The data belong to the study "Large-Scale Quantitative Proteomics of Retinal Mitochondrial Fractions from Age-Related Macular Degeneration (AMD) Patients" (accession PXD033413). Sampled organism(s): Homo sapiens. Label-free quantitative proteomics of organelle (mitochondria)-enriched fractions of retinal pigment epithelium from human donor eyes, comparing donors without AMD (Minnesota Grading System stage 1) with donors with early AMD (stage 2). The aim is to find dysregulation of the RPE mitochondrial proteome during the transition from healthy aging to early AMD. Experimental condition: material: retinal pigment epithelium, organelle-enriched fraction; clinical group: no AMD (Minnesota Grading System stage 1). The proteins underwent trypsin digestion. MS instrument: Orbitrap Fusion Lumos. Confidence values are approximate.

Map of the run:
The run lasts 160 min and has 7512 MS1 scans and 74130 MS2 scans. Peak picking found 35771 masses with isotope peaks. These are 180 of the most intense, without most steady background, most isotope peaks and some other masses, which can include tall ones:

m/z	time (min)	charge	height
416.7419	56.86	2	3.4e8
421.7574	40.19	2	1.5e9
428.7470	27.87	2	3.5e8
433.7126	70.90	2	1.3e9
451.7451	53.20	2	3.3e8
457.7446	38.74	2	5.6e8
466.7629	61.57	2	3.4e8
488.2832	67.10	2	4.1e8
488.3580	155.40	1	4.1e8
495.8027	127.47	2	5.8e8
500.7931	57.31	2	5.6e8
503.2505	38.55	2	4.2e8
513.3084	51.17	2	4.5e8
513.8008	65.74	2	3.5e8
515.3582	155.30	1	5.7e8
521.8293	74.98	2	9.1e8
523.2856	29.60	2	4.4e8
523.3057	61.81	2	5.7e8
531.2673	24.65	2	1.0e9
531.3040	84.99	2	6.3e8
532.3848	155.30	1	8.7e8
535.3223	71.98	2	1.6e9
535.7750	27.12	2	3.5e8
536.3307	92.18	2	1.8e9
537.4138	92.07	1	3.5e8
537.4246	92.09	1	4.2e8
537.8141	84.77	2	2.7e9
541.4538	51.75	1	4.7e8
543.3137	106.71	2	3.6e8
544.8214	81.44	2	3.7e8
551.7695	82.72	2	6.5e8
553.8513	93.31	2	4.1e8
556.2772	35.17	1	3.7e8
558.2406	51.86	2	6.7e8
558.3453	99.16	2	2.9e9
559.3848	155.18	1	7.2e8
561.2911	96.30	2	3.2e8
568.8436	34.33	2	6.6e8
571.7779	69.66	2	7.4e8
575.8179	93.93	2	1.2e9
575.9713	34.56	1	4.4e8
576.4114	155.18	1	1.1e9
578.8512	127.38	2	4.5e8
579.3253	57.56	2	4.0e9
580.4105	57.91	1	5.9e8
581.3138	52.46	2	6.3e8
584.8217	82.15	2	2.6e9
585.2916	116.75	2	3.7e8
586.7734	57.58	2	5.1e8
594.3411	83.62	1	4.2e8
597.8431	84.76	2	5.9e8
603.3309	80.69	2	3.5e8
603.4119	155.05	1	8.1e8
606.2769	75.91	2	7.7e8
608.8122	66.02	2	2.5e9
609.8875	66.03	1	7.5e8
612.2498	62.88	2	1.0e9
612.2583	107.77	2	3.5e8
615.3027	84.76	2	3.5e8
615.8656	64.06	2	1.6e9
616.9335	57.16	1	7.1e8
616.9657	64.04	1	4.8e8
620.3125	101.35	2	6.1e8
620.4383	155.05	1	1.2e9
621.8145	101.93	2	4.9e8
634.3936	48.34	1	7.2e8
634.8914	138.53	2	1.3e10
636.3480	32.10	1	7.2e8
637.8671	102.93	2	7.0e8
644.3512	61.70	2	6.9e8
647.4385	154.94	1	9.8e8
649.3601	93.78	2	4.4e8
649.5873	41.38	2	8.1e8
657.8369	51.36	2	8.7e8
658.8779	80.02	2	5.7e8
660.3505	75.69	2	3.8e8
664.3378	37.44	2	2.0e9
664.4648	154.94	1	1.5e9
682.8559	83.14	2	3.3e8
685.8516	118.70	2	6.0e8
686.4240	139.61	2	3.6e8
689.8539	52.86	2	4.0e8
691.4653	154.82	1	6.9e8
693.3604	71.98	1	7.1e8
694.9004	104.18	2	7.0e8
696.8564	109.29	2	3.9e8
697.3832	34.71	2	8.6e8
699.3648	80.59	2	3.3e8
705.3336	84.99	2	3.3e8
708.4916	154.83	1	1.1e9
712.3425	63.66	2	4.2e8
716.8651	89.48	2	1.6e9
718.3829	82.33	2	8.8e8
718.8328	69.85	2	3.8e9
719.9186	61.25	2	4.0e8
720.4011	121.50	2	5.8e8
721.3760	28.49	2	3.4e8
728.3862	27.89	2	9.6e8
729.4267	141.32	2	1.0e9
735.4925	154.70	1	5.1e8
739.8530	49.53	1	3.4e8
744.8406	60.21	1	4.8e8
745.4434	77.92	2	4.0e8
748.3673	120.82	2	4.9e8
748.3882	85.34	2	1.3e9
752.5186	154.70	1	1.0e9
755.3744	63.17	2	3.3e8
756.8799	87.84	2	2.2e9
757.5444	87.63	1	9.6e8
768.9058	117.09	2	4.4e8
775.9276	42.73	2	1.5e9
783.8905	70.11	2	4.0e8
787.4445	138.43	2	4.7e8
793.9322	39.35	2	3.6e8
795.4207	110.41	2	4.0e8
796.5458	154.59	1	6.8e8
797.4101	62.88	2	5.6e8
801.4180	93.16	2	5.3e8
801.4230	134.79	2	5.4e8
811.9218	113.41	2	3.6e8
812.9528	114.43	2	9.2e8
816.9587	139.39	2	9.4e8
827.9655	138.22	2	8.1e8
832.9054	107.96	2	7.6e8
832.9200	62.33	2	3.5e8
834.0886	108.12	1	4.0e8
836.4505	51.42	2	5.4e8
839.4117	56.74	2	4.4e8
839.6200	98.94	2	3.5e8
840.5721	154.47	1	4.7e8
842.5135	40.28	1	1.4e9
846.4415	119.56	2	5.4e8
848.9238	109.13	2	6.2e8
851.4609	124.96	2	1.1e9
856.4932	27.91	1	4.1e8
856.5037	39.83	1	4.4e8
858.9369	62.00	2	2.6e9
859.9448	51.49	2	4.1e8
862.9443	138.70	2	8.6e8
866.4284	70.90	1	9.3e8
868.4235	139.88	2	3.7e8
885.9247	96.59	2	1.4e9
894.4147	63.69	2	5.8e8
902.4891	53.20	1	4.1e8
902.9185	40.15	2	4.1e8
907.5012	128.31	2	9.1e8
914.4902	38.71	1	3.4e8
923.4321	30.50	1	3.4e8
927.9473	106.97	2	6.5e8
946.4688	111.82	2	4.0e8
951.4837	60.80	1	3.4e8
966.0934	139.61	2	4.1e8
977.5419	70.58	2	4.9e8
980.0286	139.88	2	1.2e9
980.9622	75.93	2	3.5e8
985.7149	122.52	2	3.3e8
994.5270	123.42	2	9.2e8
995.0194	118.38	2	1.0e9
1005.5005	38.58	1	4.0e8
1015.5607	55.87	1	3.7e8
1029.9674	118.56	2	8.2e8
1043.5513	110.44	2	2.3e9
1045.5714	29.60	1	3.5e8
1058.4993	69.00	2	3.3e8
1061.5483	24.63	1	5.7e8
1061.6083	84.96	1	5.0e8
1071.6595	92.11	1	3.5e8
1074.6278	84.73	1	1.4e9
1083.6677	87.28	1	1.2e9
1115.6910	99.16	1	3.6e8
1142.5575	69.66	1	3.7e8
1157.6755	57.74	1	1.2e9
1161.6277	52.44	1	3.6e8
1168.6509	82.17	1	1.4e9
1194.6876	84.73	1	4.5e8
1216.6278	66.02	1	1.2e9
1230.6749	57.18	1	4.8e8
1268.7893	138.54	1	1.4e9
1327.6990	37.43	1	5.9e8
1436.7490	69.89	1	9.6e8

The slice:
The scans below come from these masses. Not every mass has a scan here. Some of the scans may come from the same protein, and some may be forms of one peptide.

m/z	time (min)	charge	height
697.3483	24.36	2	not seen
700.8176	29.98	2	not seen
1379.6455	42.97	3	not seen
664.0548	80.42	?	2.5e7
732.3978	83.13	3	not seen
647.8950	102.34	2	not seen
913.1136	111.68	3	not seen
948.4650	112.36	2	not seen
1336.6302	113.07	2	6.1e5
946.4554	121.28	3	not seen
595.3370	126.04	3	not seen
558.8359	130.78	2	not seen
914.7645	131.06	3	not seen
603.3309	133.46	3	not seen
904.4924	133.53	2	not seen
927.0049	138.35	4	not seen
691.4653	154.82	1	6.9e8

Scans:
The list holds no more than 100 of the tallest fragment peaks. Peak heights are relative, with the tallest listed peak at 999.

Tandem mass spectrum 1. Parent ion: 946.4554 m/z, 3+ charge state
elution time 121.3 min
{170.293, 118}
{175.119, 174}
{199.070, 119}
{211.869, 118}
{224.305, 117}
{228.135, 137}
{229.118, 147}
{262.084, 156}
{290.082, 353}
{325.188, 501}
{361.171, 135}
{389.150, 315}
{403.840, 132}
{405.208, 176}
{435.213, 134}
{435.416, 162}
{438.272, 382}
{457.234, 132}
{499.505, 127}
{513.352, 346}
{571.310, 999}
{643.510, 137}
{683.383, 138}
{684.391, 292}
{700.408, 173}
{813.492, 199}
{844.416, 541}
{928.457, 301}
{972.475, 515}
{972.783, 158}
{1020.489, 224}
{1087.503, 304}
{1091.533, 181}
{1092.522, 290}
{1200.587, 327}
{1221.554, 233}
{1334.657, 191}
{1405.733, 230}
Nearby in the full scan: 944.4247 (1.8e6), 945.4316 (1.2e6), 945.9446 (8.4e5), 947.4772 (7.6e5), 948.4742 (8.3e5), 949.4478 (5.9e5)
Peaks accounted for: 175.119: y1 | 262.084: a2 | 290.082: b2 | 325.188: internal PVQ | 389.150: b3 | 405.208: y3 | 844.416: y7 | 972.475: y9 | 1087.503: y10 | 1200.587: y11
First choice: C[+57.0215]EVEAPGPVHVYWLLDGAPVQDTER (0.90)
Protein: Inactive tyrosine-protein kinase 7 (PTK7, Q13308)

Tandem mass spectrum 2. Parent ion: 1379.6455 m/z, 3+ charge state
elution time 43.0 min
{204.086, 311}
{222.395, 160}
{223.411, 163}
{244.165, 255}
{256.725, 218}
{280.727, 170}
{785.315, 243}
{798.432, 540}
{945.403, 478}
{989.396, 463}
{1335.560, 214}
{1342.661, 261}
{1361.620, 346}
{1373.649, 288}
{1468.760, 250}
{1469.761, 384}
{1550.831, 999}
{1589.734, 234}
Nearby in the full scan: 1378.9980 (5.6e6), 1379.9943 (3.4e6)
Peaks accounted for: -
First choice: unidentified

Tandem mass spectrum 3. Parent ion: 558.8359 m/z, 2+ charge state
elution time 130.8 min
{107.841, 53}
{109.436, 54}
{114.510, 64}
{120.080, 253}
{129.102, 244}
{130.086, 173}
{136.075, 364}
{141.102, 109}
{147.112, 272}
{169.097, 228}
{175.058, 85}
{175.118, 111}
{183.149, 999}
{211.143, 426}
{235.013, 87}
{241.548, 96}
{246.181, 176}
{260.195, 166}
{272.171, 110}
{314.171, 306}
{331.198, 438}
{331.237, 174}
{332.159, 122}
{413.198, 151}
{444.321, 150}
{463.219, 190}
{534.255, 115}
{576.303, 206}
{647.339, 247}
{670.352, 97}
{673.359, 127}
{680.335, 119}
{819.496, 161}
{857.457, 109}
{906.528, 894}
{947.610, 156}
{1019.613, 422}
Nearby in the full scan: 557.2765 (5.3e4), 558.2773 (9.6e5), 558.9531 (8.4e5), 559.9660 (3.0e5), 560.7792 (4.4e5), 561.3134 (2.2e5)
Peaks accounted for: 120.080: immonium F | 129.102: y1-H2O | 130.086: y1-NH3 | 147.112: y1 | 183.149: a2 | 211.143: b2 | 260.195: y2 | 331.237: y3 | 413.198: b4 | 444.321: y4 | 463.219: internal LSDF | 673.359: b6 | 819.496: y7 | 906.528: y8 | 1019.613: y9
First choice: PLSDFILALK (0.99)
Protein: Mitochondrial chaperone BCS1 (BCS1L, Q9Y276)

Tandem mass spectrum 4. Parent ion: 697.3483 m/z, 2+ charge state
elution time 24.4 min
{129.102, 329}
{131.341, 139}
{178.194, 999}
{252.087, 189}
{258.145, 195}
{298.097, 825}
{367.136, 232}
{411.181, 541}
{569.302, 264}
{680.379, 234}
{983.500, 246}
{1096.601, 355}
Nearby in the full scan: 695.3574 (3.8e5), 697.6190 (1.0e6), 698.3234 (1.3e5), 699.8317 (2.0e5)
Peaks accounted for: 129.102: y1-H2O | 258.145: y2-NH3 | 298.097: b2 | 411.181: b3 | 983.500: y8 | 1096.601: y9
First choice: C[+57.0215]HLLVEHETQK (0.60); or another sequence or form (0.40)
Protein: STE20-like serine/threonine-protein kinase (SLK, Q9H2G2) (or a close relative), if the peptide is right

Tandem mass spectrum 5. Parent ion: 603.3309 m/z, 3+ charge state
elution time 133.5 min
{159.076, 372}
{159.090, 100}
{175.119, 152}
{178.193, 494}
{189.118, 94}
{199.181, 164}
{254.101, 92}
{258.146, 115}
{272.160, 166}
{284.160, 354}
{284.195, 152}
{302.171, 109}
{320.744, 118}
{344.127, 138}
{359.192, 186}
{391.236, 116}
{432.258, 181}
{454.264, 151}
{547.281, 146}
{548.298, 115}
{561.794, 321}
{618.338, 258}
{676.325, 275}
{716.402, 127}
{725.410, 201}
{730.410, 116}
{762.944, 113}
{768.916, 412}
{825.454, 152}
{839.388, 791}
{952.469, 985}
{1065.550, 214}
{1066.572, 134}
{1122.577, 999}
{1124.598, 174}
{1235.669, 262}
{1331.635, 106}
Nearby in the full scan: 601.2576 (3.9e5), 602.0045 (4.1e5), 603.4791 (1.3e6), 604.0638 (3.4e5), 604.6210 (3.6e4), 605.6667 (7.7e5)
Peaks accounted for: 159.076: b2 | 175.119: y1 | 258.146: internal KE | 272.160: b3 | 284.160: internal LST-H2O | 284.195: internal LLG | 302.171: internal LST | 359.192: b4 | 432.258: y3 | 547.281: y4 | 561.794: y9++ | 618.338: y10++ | 676.325: y5 | 716.402: y12-H2O++ | 725.410: y12++ | 768.916: y13++ | 825.454: y14++ | 839.388: y6 | 952.469: y7 | 1065.550: y8 | 1122.577: y9 | 1235.669: y10
First choice: TGLSTLLGILYEDKER (0.99)
Protein: Protein unc-93 homolog B1 (UNC93B1, Q9H1C4)

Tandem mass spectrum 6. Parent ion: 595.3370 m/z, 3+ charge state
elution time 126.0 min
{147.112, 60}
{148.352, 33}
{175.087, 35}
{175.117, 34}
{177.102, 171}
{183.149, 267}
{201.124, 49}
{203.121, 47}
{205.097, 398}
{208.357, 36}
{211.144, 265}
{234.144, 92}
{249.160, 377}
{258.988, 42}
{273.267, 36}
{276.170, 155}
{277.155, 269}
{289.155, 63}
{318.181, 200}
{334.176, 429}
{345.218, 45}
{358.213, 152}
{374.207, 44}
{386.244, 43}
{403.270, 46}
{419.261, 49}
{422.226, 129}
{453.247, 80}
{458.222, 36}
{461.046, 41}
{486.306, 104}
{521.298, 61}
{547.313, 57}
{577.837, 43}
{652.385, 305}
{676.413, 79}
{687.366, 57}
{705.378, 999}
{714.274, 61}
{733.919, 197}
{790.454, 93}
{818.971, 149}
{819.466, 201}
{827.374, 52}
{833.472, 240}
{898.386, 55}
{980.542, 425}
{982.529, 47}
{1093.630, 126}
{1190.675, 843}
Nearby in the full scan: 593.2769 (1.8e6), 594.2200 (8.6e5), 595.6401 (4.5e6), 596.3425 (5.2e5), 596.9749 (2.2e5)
Peaks accounted for: 147.112: y1 | 177.102: a2 | 183.149: internal LP-CO | 205.097: b2 | 211.144: internal LP | 234.144: y2 | 249.160: internal LY-CO | 276.170: internal FK | 277.155: internal LY | 318.181: b3 | 334.176: internal GLY | 358.213: internal PLF | 374.207: internal YLP | 422.226: y4 | 486.306: internal PLFK | 521.298: y5 | 547.313: y10++ | 652.385: y12++ | 687.366: y7-H2O | 705.378: y7 | 733.919: y13++ | 790.454: y14++ | 818.971: y15++ | 819.466: y15++ M+1 | 833.472: y8 | 980.542: y9 | 1093.630: y10 | 1190.675: y11
First choice: FGLYLPLFKPSVSTSK (0.99)
Protein: Electrogenic aspartate/glutamate antiporter SLC25A13, mitochondrial (SLC25A13, Q9UJS0)

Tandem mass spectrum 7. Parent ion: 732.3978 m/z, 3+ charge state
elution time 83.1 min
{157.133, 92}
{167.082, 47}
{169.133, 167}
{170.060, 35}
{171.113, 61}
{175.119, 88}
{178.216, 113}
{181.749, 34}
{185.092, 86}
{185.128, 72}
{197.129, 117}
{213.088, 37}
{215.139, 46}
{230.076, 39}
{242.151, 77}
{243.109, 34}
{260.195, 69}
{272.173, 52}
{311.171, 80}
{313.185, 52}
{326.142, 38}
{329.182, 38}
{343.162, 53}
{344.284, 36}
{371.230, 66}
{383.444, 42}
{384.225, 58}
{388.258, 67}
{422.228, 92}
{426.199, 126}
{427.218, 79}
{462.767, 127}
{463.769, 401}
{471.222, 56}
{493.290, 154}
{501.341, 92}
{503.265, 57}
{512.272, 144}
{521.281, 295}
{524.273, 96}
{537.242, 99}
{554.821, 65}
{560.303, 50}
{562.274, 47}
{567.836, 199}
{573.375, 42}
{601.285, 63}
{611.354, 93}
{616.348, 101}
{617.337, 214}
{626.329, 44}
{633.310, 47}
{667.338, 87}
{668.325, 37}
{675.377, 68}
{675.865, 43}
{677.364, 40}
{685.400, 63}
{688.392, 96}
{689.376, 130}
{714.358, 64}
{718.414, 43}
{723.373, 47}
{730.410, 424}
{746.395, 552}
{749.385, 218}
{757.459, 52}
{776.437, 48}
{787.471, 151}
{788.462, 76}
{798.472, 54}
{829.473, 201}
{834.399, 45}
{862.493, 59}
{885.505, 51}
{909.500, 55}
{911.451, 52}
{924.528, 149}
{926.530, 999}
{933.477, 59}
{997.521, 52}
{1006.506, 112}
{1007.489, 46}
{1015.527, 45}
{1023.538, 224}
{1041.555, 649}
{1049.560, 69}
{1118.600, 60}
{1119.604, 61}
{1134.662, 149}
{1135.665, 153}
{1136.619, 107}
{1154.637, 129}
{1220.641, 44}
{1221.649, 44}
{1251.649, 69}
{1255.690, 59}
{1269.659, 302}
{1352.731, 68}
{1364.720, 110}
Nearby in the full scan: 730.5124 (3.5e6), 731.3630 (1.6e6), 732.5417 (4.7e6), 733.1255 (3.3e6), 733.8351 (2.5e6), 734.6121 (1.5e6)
Peaks accounted for: 157.133: a2 | 169.133: internal PV-CO | 185.092: internal DP-CO | 185.128: b2 | 197.129: internal PV | 213.088: internal DP | 215.139: internal TL | 230.076: internal ND | 242.151: internal LQ | 260.195: y2 | 311.171: internal PVN | 313.185: b3 | 343.162: internal NDL | 371.230: y3-NH3 | 384.225: b4 | 388.258: y3 | 422.228: b9++ | 426.199: internal DPVN | 427.218: internal PTLD | 463.769: y8++ | 471.222: internal NDLQ | 493.290: a5 | 501.341: y4 | 503.265: b5-H2O | 512.272: b11-H2O++ | 521.281: b5 | 524.273: internal PPTLD | 626.329: b13-H2O++ | 667.338: internal PVNDLQ | 689.376: b7 | 730.410: y6 | 746.395: b8 | 829.473: y7 | 909.500: y8-NH3 | 926.530: y8 | 933.477: y18-NH3++ | 997.521: y19-NH3++ | 1023.538: b11-H2O | 1041.555: b11 | 1136.619: b12-H2O | 1154.637: b12 | 1251.649: b13-H2O | 1255.690: y11 | 1269.659: b13 | 1352.731: y12
First choice: LAQAHPAGPPTLDPVNDLQLK (0.99)
Protein: Superkiller complex protein 2 (SKIC2, Q15477)

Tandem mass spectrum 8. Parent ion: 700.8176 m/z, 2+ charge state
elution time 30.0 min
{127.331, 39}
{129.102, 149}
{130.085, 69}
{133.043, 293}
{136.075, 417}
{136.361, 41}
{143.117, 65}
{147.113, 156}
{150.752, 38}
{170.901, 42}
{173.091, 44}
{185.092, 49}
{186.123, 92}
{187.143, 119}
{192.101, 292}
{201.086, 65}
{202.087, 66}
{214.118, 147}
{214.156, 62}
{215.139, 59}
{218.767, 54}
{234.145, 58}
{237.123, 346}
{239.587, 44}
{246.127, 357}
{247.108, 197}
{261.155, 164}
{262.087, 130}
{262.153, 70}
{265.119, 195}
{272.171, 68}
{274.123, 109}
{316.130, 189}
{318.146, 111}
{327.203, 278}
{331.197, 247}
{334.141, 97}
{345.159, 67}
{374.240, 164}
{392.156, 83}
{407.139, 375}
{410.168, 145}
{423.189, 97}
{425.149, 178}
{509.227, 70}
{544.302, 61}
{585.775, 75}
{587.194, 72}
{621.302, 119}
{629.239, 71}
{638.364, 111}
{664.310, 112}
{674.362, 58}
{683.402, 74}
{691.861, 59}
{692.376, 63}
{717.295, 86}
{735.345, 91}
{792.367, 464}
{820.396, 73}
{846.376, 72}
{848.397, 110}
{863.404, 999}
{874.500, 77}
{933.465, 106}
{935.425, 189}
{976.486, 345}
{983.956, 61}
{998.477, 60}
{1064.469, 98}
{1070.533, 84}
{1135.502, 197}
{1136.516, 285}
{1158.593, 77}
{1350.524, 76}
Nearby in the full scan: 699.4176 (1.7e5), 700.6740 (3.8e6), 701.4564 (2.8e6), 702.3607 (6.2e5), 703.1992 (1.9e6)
Peaks accounted for: 129.102: y1-H2O | 130.085: y1-NH3 | 133.043: immonium C(cam) | 136.075: immonium Y | 147.113: y1 | 237.123: a2 | 246.127: internal C[+57.0215]I-CO | 247.108: b2-H2O | 262.087: internal TC[+57.0215] | 265.119: b2 | 274.123: internal C[+57.0215]I | 345.159: internal C[+57.0215]IA | 374.240: y3 | 407.139: b3-H2O | 425.149: b3 | 621.302: y5 | 735.345: y6 | 792.367: y7 | 846.376: y8-NH3 | 863.404: y8 | 976.486: y9 | 1136.516: y10
First choice: YTC[+57.0215]IAGNSC[+57.0215]NIK (0.99)
Protein: Inactive tyrosine-protein kinase 7 (PTK7, Q13308)
Probably mixed in: YTAESSDTLC[+57.0215]PR [z=2] - 272.171: y2 | 848.397: y7 | 935.425: y8 | 1064.469: y9 | 1135.502: y10

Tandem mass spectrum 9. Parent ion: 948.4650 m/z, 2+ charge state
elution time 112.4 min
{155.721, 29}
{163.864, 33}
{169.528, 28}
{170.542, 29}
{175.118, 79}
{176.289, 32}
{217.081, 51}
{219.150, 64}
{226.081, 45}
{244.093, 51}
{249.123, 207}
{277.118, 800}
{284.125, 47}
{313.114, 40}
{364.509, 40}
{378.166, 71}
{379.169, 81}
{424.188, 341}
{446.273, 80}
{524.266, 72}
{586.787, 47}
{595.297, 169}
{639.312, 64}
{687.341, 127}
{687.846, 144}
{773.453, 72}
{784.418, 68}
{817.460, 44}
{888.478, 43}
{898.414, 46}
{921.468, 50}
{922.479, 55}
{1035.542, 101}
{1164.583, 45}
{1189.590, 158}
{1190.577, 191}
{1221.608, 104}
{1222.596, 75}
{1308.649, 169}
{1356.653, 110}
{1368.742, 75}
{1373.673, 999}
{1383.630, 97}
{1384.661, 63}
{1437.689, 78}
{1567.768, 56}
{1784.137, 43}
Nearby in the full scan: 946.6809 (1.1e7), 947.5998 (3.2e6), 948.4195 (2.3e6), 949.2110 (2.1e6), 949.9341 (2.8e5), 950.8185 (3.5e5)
Peaks accounted for: 175.118: y1 | 249.123: a2 | 277.118: b2 | 424.188: b3 | 524.266: y3 | 586.787: y9-NH3++ | 595.297: y9++ | 687.341: y11++ | 687.846: y11++ M+1 | 784.418: y5 | 921.468: y6 | 922.479: y6 M+1 | 1189.590: y9 | 1356.653: y11-NH3 | 1373.673: y11
First choice: FEFVPSPGNHFIWYR (0.99)
Protein: Mitochondrial chaperone BCS1 (BCS1L, Q9Y276)

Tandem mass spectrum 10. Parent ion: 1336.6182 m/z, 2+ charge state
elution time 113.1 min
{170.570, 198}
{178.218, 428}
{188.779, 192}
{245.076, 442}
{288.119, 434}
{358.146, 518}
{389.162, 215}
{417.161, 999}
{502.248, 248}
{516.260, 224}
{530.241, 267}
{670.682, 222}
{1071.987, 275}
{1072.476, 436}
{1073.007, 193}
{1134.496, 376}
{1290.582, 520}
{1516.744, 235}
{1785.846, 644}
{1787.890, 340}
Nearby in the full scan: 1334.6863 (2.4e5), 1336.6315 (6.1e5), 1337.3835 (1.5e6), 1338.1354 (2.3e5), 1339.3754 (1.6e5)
Peaks accounted for: 245.076: internal DE | 288.119: b3 | 389.162: a4 | 417.161: b4 | 502.248: a5 | 530.241: b5 | 1071.987: y20++ | 1134.496: y10 | 1290.582: y12 | 1516.744: y14 | 1785.846: y17
First choice: TADEIPMEPGDIIGVAGNHWDGYSK (0.90)
Protein: Alpha-(1,6)-fucosyltransferase (FUT8, Q9BYC5)

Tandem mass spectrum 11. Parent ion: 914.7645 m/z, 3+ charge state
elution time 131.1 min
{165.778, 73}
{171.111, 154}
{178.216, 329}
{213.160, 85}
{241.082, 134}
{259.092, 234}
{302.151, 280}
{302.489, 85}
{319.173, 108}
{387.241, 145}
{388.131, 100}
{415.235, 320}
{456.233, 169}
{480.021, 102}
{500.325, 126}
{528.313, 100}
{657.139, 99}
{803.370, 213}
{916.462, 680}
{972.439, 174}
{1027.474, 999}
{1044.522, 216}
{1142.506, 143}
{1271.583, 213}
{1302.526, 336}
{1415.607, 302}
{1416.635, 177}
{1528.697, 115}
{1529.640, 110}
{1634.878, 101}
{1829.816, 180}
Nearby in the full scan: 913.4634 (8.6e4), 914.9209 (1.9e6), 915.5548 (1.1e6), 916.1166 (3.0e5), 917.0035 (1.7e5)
Peaks accounted for: 171.111: b2 | 241.082: internal EE-H2O | 259.092: internal EE | 302.151: y3-NH3 | 319.173: y3 | 388.131: internal EEE | 415.235: internal LPGF | 456.233: y4 | 528.313: internal PGFIL | 1027.474: y9 | 1142.506: y10 | 1302.526: y11 | 1415.607: y12 | 1528.697: y13 | 1829.816: y16
First choice: GIEEEEILPGFILC[+57.0215]DPSNLC[+57.0215]HSGR (0.90)
Protein: Eukaryotic peptide chain release factor GTP-binding subunit ERF3B (GSPT2, Q8IYD1)

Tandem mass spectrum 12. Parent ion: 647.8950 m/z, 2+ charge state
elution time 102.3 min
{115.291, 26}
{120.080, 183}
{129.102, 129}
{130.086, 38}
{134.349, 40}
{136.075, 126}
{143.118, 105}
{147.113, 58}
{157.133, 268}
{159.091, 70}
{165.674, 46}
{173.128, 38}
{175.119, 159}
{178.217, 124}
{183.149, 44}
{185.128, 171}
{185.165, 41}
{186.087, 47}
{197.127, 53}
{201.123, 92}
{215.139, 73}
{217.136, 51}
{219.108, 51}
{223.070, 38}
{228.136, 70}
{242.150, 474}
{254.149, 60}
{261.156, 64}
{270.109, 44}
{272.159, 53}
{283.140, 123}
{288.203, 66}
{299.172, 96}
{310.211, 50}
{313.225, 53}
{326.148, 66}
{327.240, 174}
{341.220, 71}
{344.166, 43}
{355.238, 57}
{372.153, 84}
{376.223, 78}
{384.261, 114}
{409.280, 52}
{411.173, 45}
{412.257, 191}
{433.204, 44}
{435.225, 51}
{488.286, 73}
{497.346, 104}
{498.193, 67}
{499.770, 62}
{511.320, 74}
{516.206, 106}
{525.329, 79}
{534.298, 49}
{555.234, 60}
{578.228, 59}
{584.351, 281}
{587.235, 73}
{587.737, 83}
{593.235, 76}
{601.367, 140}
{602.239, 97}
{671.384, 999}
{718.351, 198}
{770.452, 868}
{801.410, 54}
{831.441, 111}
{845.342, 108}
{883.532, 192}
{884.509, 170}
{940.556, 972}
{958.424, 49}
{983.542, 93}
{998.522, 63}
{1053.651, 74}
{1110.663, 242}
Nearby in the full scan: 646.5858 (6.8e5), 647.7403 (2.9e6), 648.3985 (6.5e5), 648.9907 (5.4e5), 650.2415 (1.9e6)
Peaks accounted for: 157.133: a2 | 175.119: y1 | 185.128: b2 | 228.136: internal GLG | 242.150: b3 | 288.203: y2 | 341.220: internal LGLG | 384.261: a5 | 412.257: b5 | 584.351: y5 | 671.384: y6 | 770.452: y7 | 883.532: y8 | 940.556: y9 | 1053.651: y10 | 1110.663: y11
First choice: ALGLGLVSPAQLR (0.99)
Protein: ATP synthase mitochondrial F1 complex assembly factor 1 (ATPAF1, Q5TC12)

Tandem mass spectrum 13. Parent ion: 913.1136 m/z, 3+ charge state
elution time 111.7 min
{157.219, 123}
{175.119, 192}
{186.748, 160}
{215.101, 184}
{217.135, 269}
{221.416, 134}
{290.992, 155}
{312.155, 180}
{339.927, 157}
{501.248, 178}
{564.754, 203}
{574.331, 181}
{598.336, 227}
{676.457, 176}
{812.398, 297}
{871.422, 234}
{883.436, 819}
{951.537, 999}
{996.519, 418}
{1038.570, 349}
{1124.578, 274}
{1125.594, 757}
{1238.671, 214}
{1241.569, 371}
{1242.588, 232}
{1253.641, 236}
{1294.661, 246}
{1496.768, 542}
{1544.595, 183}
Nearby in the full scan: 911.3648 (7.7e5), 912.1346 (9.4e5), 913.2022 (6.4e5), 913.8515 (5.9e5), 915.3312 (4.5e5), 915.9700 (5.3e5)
Peaks accounted for: 175.119: y1 | 215.101: b2 | 501.248: internal PFQQ | 564.754: b9++ | 812.398: y6 | 871.422: b14++ | 883.436: y7 | 996.519: y8 | 1124.578: y9 | 1241.569: b10 | 1496.768: y12
First choice: VDDEEKQHFIPFQQIAMETYIR (0.90)
Protein: Dedicator of cytokinesis protein 5 (DOCK5, Q9H7D0)

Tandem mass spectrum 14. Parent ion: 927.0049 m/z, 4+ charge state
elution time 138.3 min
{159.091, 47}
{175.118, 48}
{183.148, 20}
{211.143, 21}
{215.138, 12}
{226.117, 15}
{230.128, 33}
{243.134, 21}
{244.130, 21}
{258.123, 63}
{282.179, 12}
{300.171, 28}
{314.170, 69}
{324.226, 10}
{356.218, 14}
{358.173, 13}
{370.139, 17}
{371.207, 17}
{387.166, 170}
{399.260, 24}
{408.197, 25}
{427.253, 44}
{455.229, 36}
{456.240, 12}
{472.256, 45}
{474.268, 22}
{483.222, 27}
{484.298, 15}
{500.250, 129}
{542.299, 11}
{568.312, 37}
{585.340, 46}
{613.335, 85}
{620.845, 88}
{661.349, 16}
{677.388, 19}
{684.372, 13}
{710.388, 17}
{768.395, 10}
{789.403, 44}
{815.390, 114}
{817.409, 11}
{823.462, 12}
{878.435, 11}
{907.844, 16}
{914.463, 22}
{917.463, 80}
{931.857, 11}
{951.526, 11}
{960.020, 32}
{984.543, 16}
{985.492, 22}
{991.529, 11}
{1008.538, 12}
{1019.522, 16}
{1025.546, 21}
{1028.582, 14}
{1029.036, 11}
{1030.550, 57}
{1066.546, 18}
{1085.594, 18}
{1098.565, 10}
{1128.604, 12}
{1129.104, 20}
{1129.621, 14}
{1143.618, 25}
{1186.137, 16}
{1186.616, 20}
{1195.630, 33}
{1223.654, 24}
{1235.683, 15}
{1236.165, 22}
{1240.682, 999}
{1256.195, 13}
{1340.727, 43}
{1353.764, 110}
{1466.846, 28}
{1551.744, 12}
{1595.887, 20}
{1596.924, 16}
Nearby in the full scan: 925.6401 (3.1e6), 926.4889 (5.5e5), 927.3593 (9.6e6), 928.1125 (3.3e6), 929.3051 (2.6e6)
Peaks accounted for: 175.118: y1 | 226.117: b2-H2O | 244.130: b2 | 358.173: b3 | 408.197: y7++ | 474.268: y4 | 684.372: b6 | 815.390: y7 | 914.463: y8 | 931.857: y25+++ | 951.526: y17-NH3++ | 960.020: y17++ | 985.492: y9 | 1008.538: b9-NH3 | 1025.546: b9 | 1098.565: y10 | 1128.604: y20++ | 1129.104: y20++ M+1 | 1186.137: y21++ | 1195.630: y11 | 1235.683: b11 | 1340.727: y24++
First choice: DKNVQVVELPIVDSLHPRPPYLPLAVPEDLADR (0.99)
Protein: Alpha-(1,6)-fucosyltransferase (FUT8, Q9BYC5)

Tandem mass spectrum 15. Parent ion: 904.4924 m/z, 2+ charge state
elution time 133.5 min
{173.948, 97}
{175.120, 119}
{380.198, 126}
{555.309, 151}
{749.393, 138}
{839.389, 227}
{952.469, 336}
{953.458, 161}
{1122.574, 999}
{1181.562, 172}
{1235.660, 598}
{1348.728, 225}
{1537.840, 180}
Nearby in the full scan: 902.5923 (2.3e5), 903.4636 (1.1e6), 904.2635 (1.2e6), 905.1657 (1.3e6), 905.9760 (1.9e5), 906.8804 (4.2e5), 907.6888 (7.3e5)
The same neutral mass as scan 5, in a different charge state and at about the same time. Recurring here: scan 5's y1, y6, y7, y9 and y10.
Peaks accounted for: 175.120: y1 | 555.309: b6-H2O | 839.389: y6 | 952.469: y7 | 1122.574: y9 | 1235.660: y10 | 1348.728: y11
First choice: TGLSTLLGILYEDKER (0.90)
Protein: Protein unc-93 homolog B1 (UNC93B1, Q9H1C4)

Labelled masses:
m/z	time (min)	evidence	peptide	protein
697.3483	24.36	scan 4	C[+57.0215]HLLVEHETQK (uncertain)	SLK (or a close relative), if the peptide is right
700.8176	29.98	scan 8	YTC[+57.0215]IAGNSC[+57.0215]NIK	PTK7
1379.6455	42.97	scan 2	unassigned	-
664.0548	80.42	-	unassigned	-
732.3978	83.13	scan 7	LAQAHPAGPPTLDPVNDLQLK	SKIC2
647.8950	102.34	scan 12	ALGLGLVSPAQLR	ATPAF1
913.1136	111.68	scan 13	VDDEEKQHFIPFQQIAMETYIR	DOCK5
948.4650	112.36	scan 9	FEFVPSPGNHFIWYR	BCS1L
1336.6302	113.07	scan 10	TADEIPMEPGDIIGVAGNHWDGYSK	FUT8
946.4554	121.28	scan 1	C[+57.0215]EVEAPGPVHVYWLLDGAPVQDTER	PTK7
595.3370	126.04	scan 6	FGLYLPLFKPSVSTSK	SLC25A13
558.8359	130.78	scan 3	PLSDFILALK	BCS1L
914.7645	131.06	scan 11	GIEEEEILPGFILC[+57.0215]DPSNLC[+57.0215]HSGR	GSPT2
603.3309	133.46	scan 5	TGLSTLLGILYEDKER	UNC93B1
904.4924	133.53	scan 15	TGLSTLLGILYEDKER	UNC93B1
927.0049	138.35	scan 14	DKNVQVVELPIVDSLHPRPPYLPLAVPEDLADR	FUT8
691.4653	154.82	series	probably an ethoxylated polymer, one of a series with steps of C2H4O	-

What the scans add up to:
- Scans 1 and 8: 2 peptides of Inactive tyrosine-protein kinase 7 (PTK7, Q13308). These scans cover residues 53-77 and 662-673 of its 1070 residues.
- Scans 3 and 9: 2 peptides of Mitochondrial chaperone BCS1 (BCS1L, Q9Y276). These scans cover residues 2-11 and 95-109 of its 419 residues.
- Scans 10 and 14: 2 peptides of Alpha-(1,6)-fucosyltransferase (FUT8, Q9BYC5). These scans cover residues 283-315 and 517-541 of its 575 residues.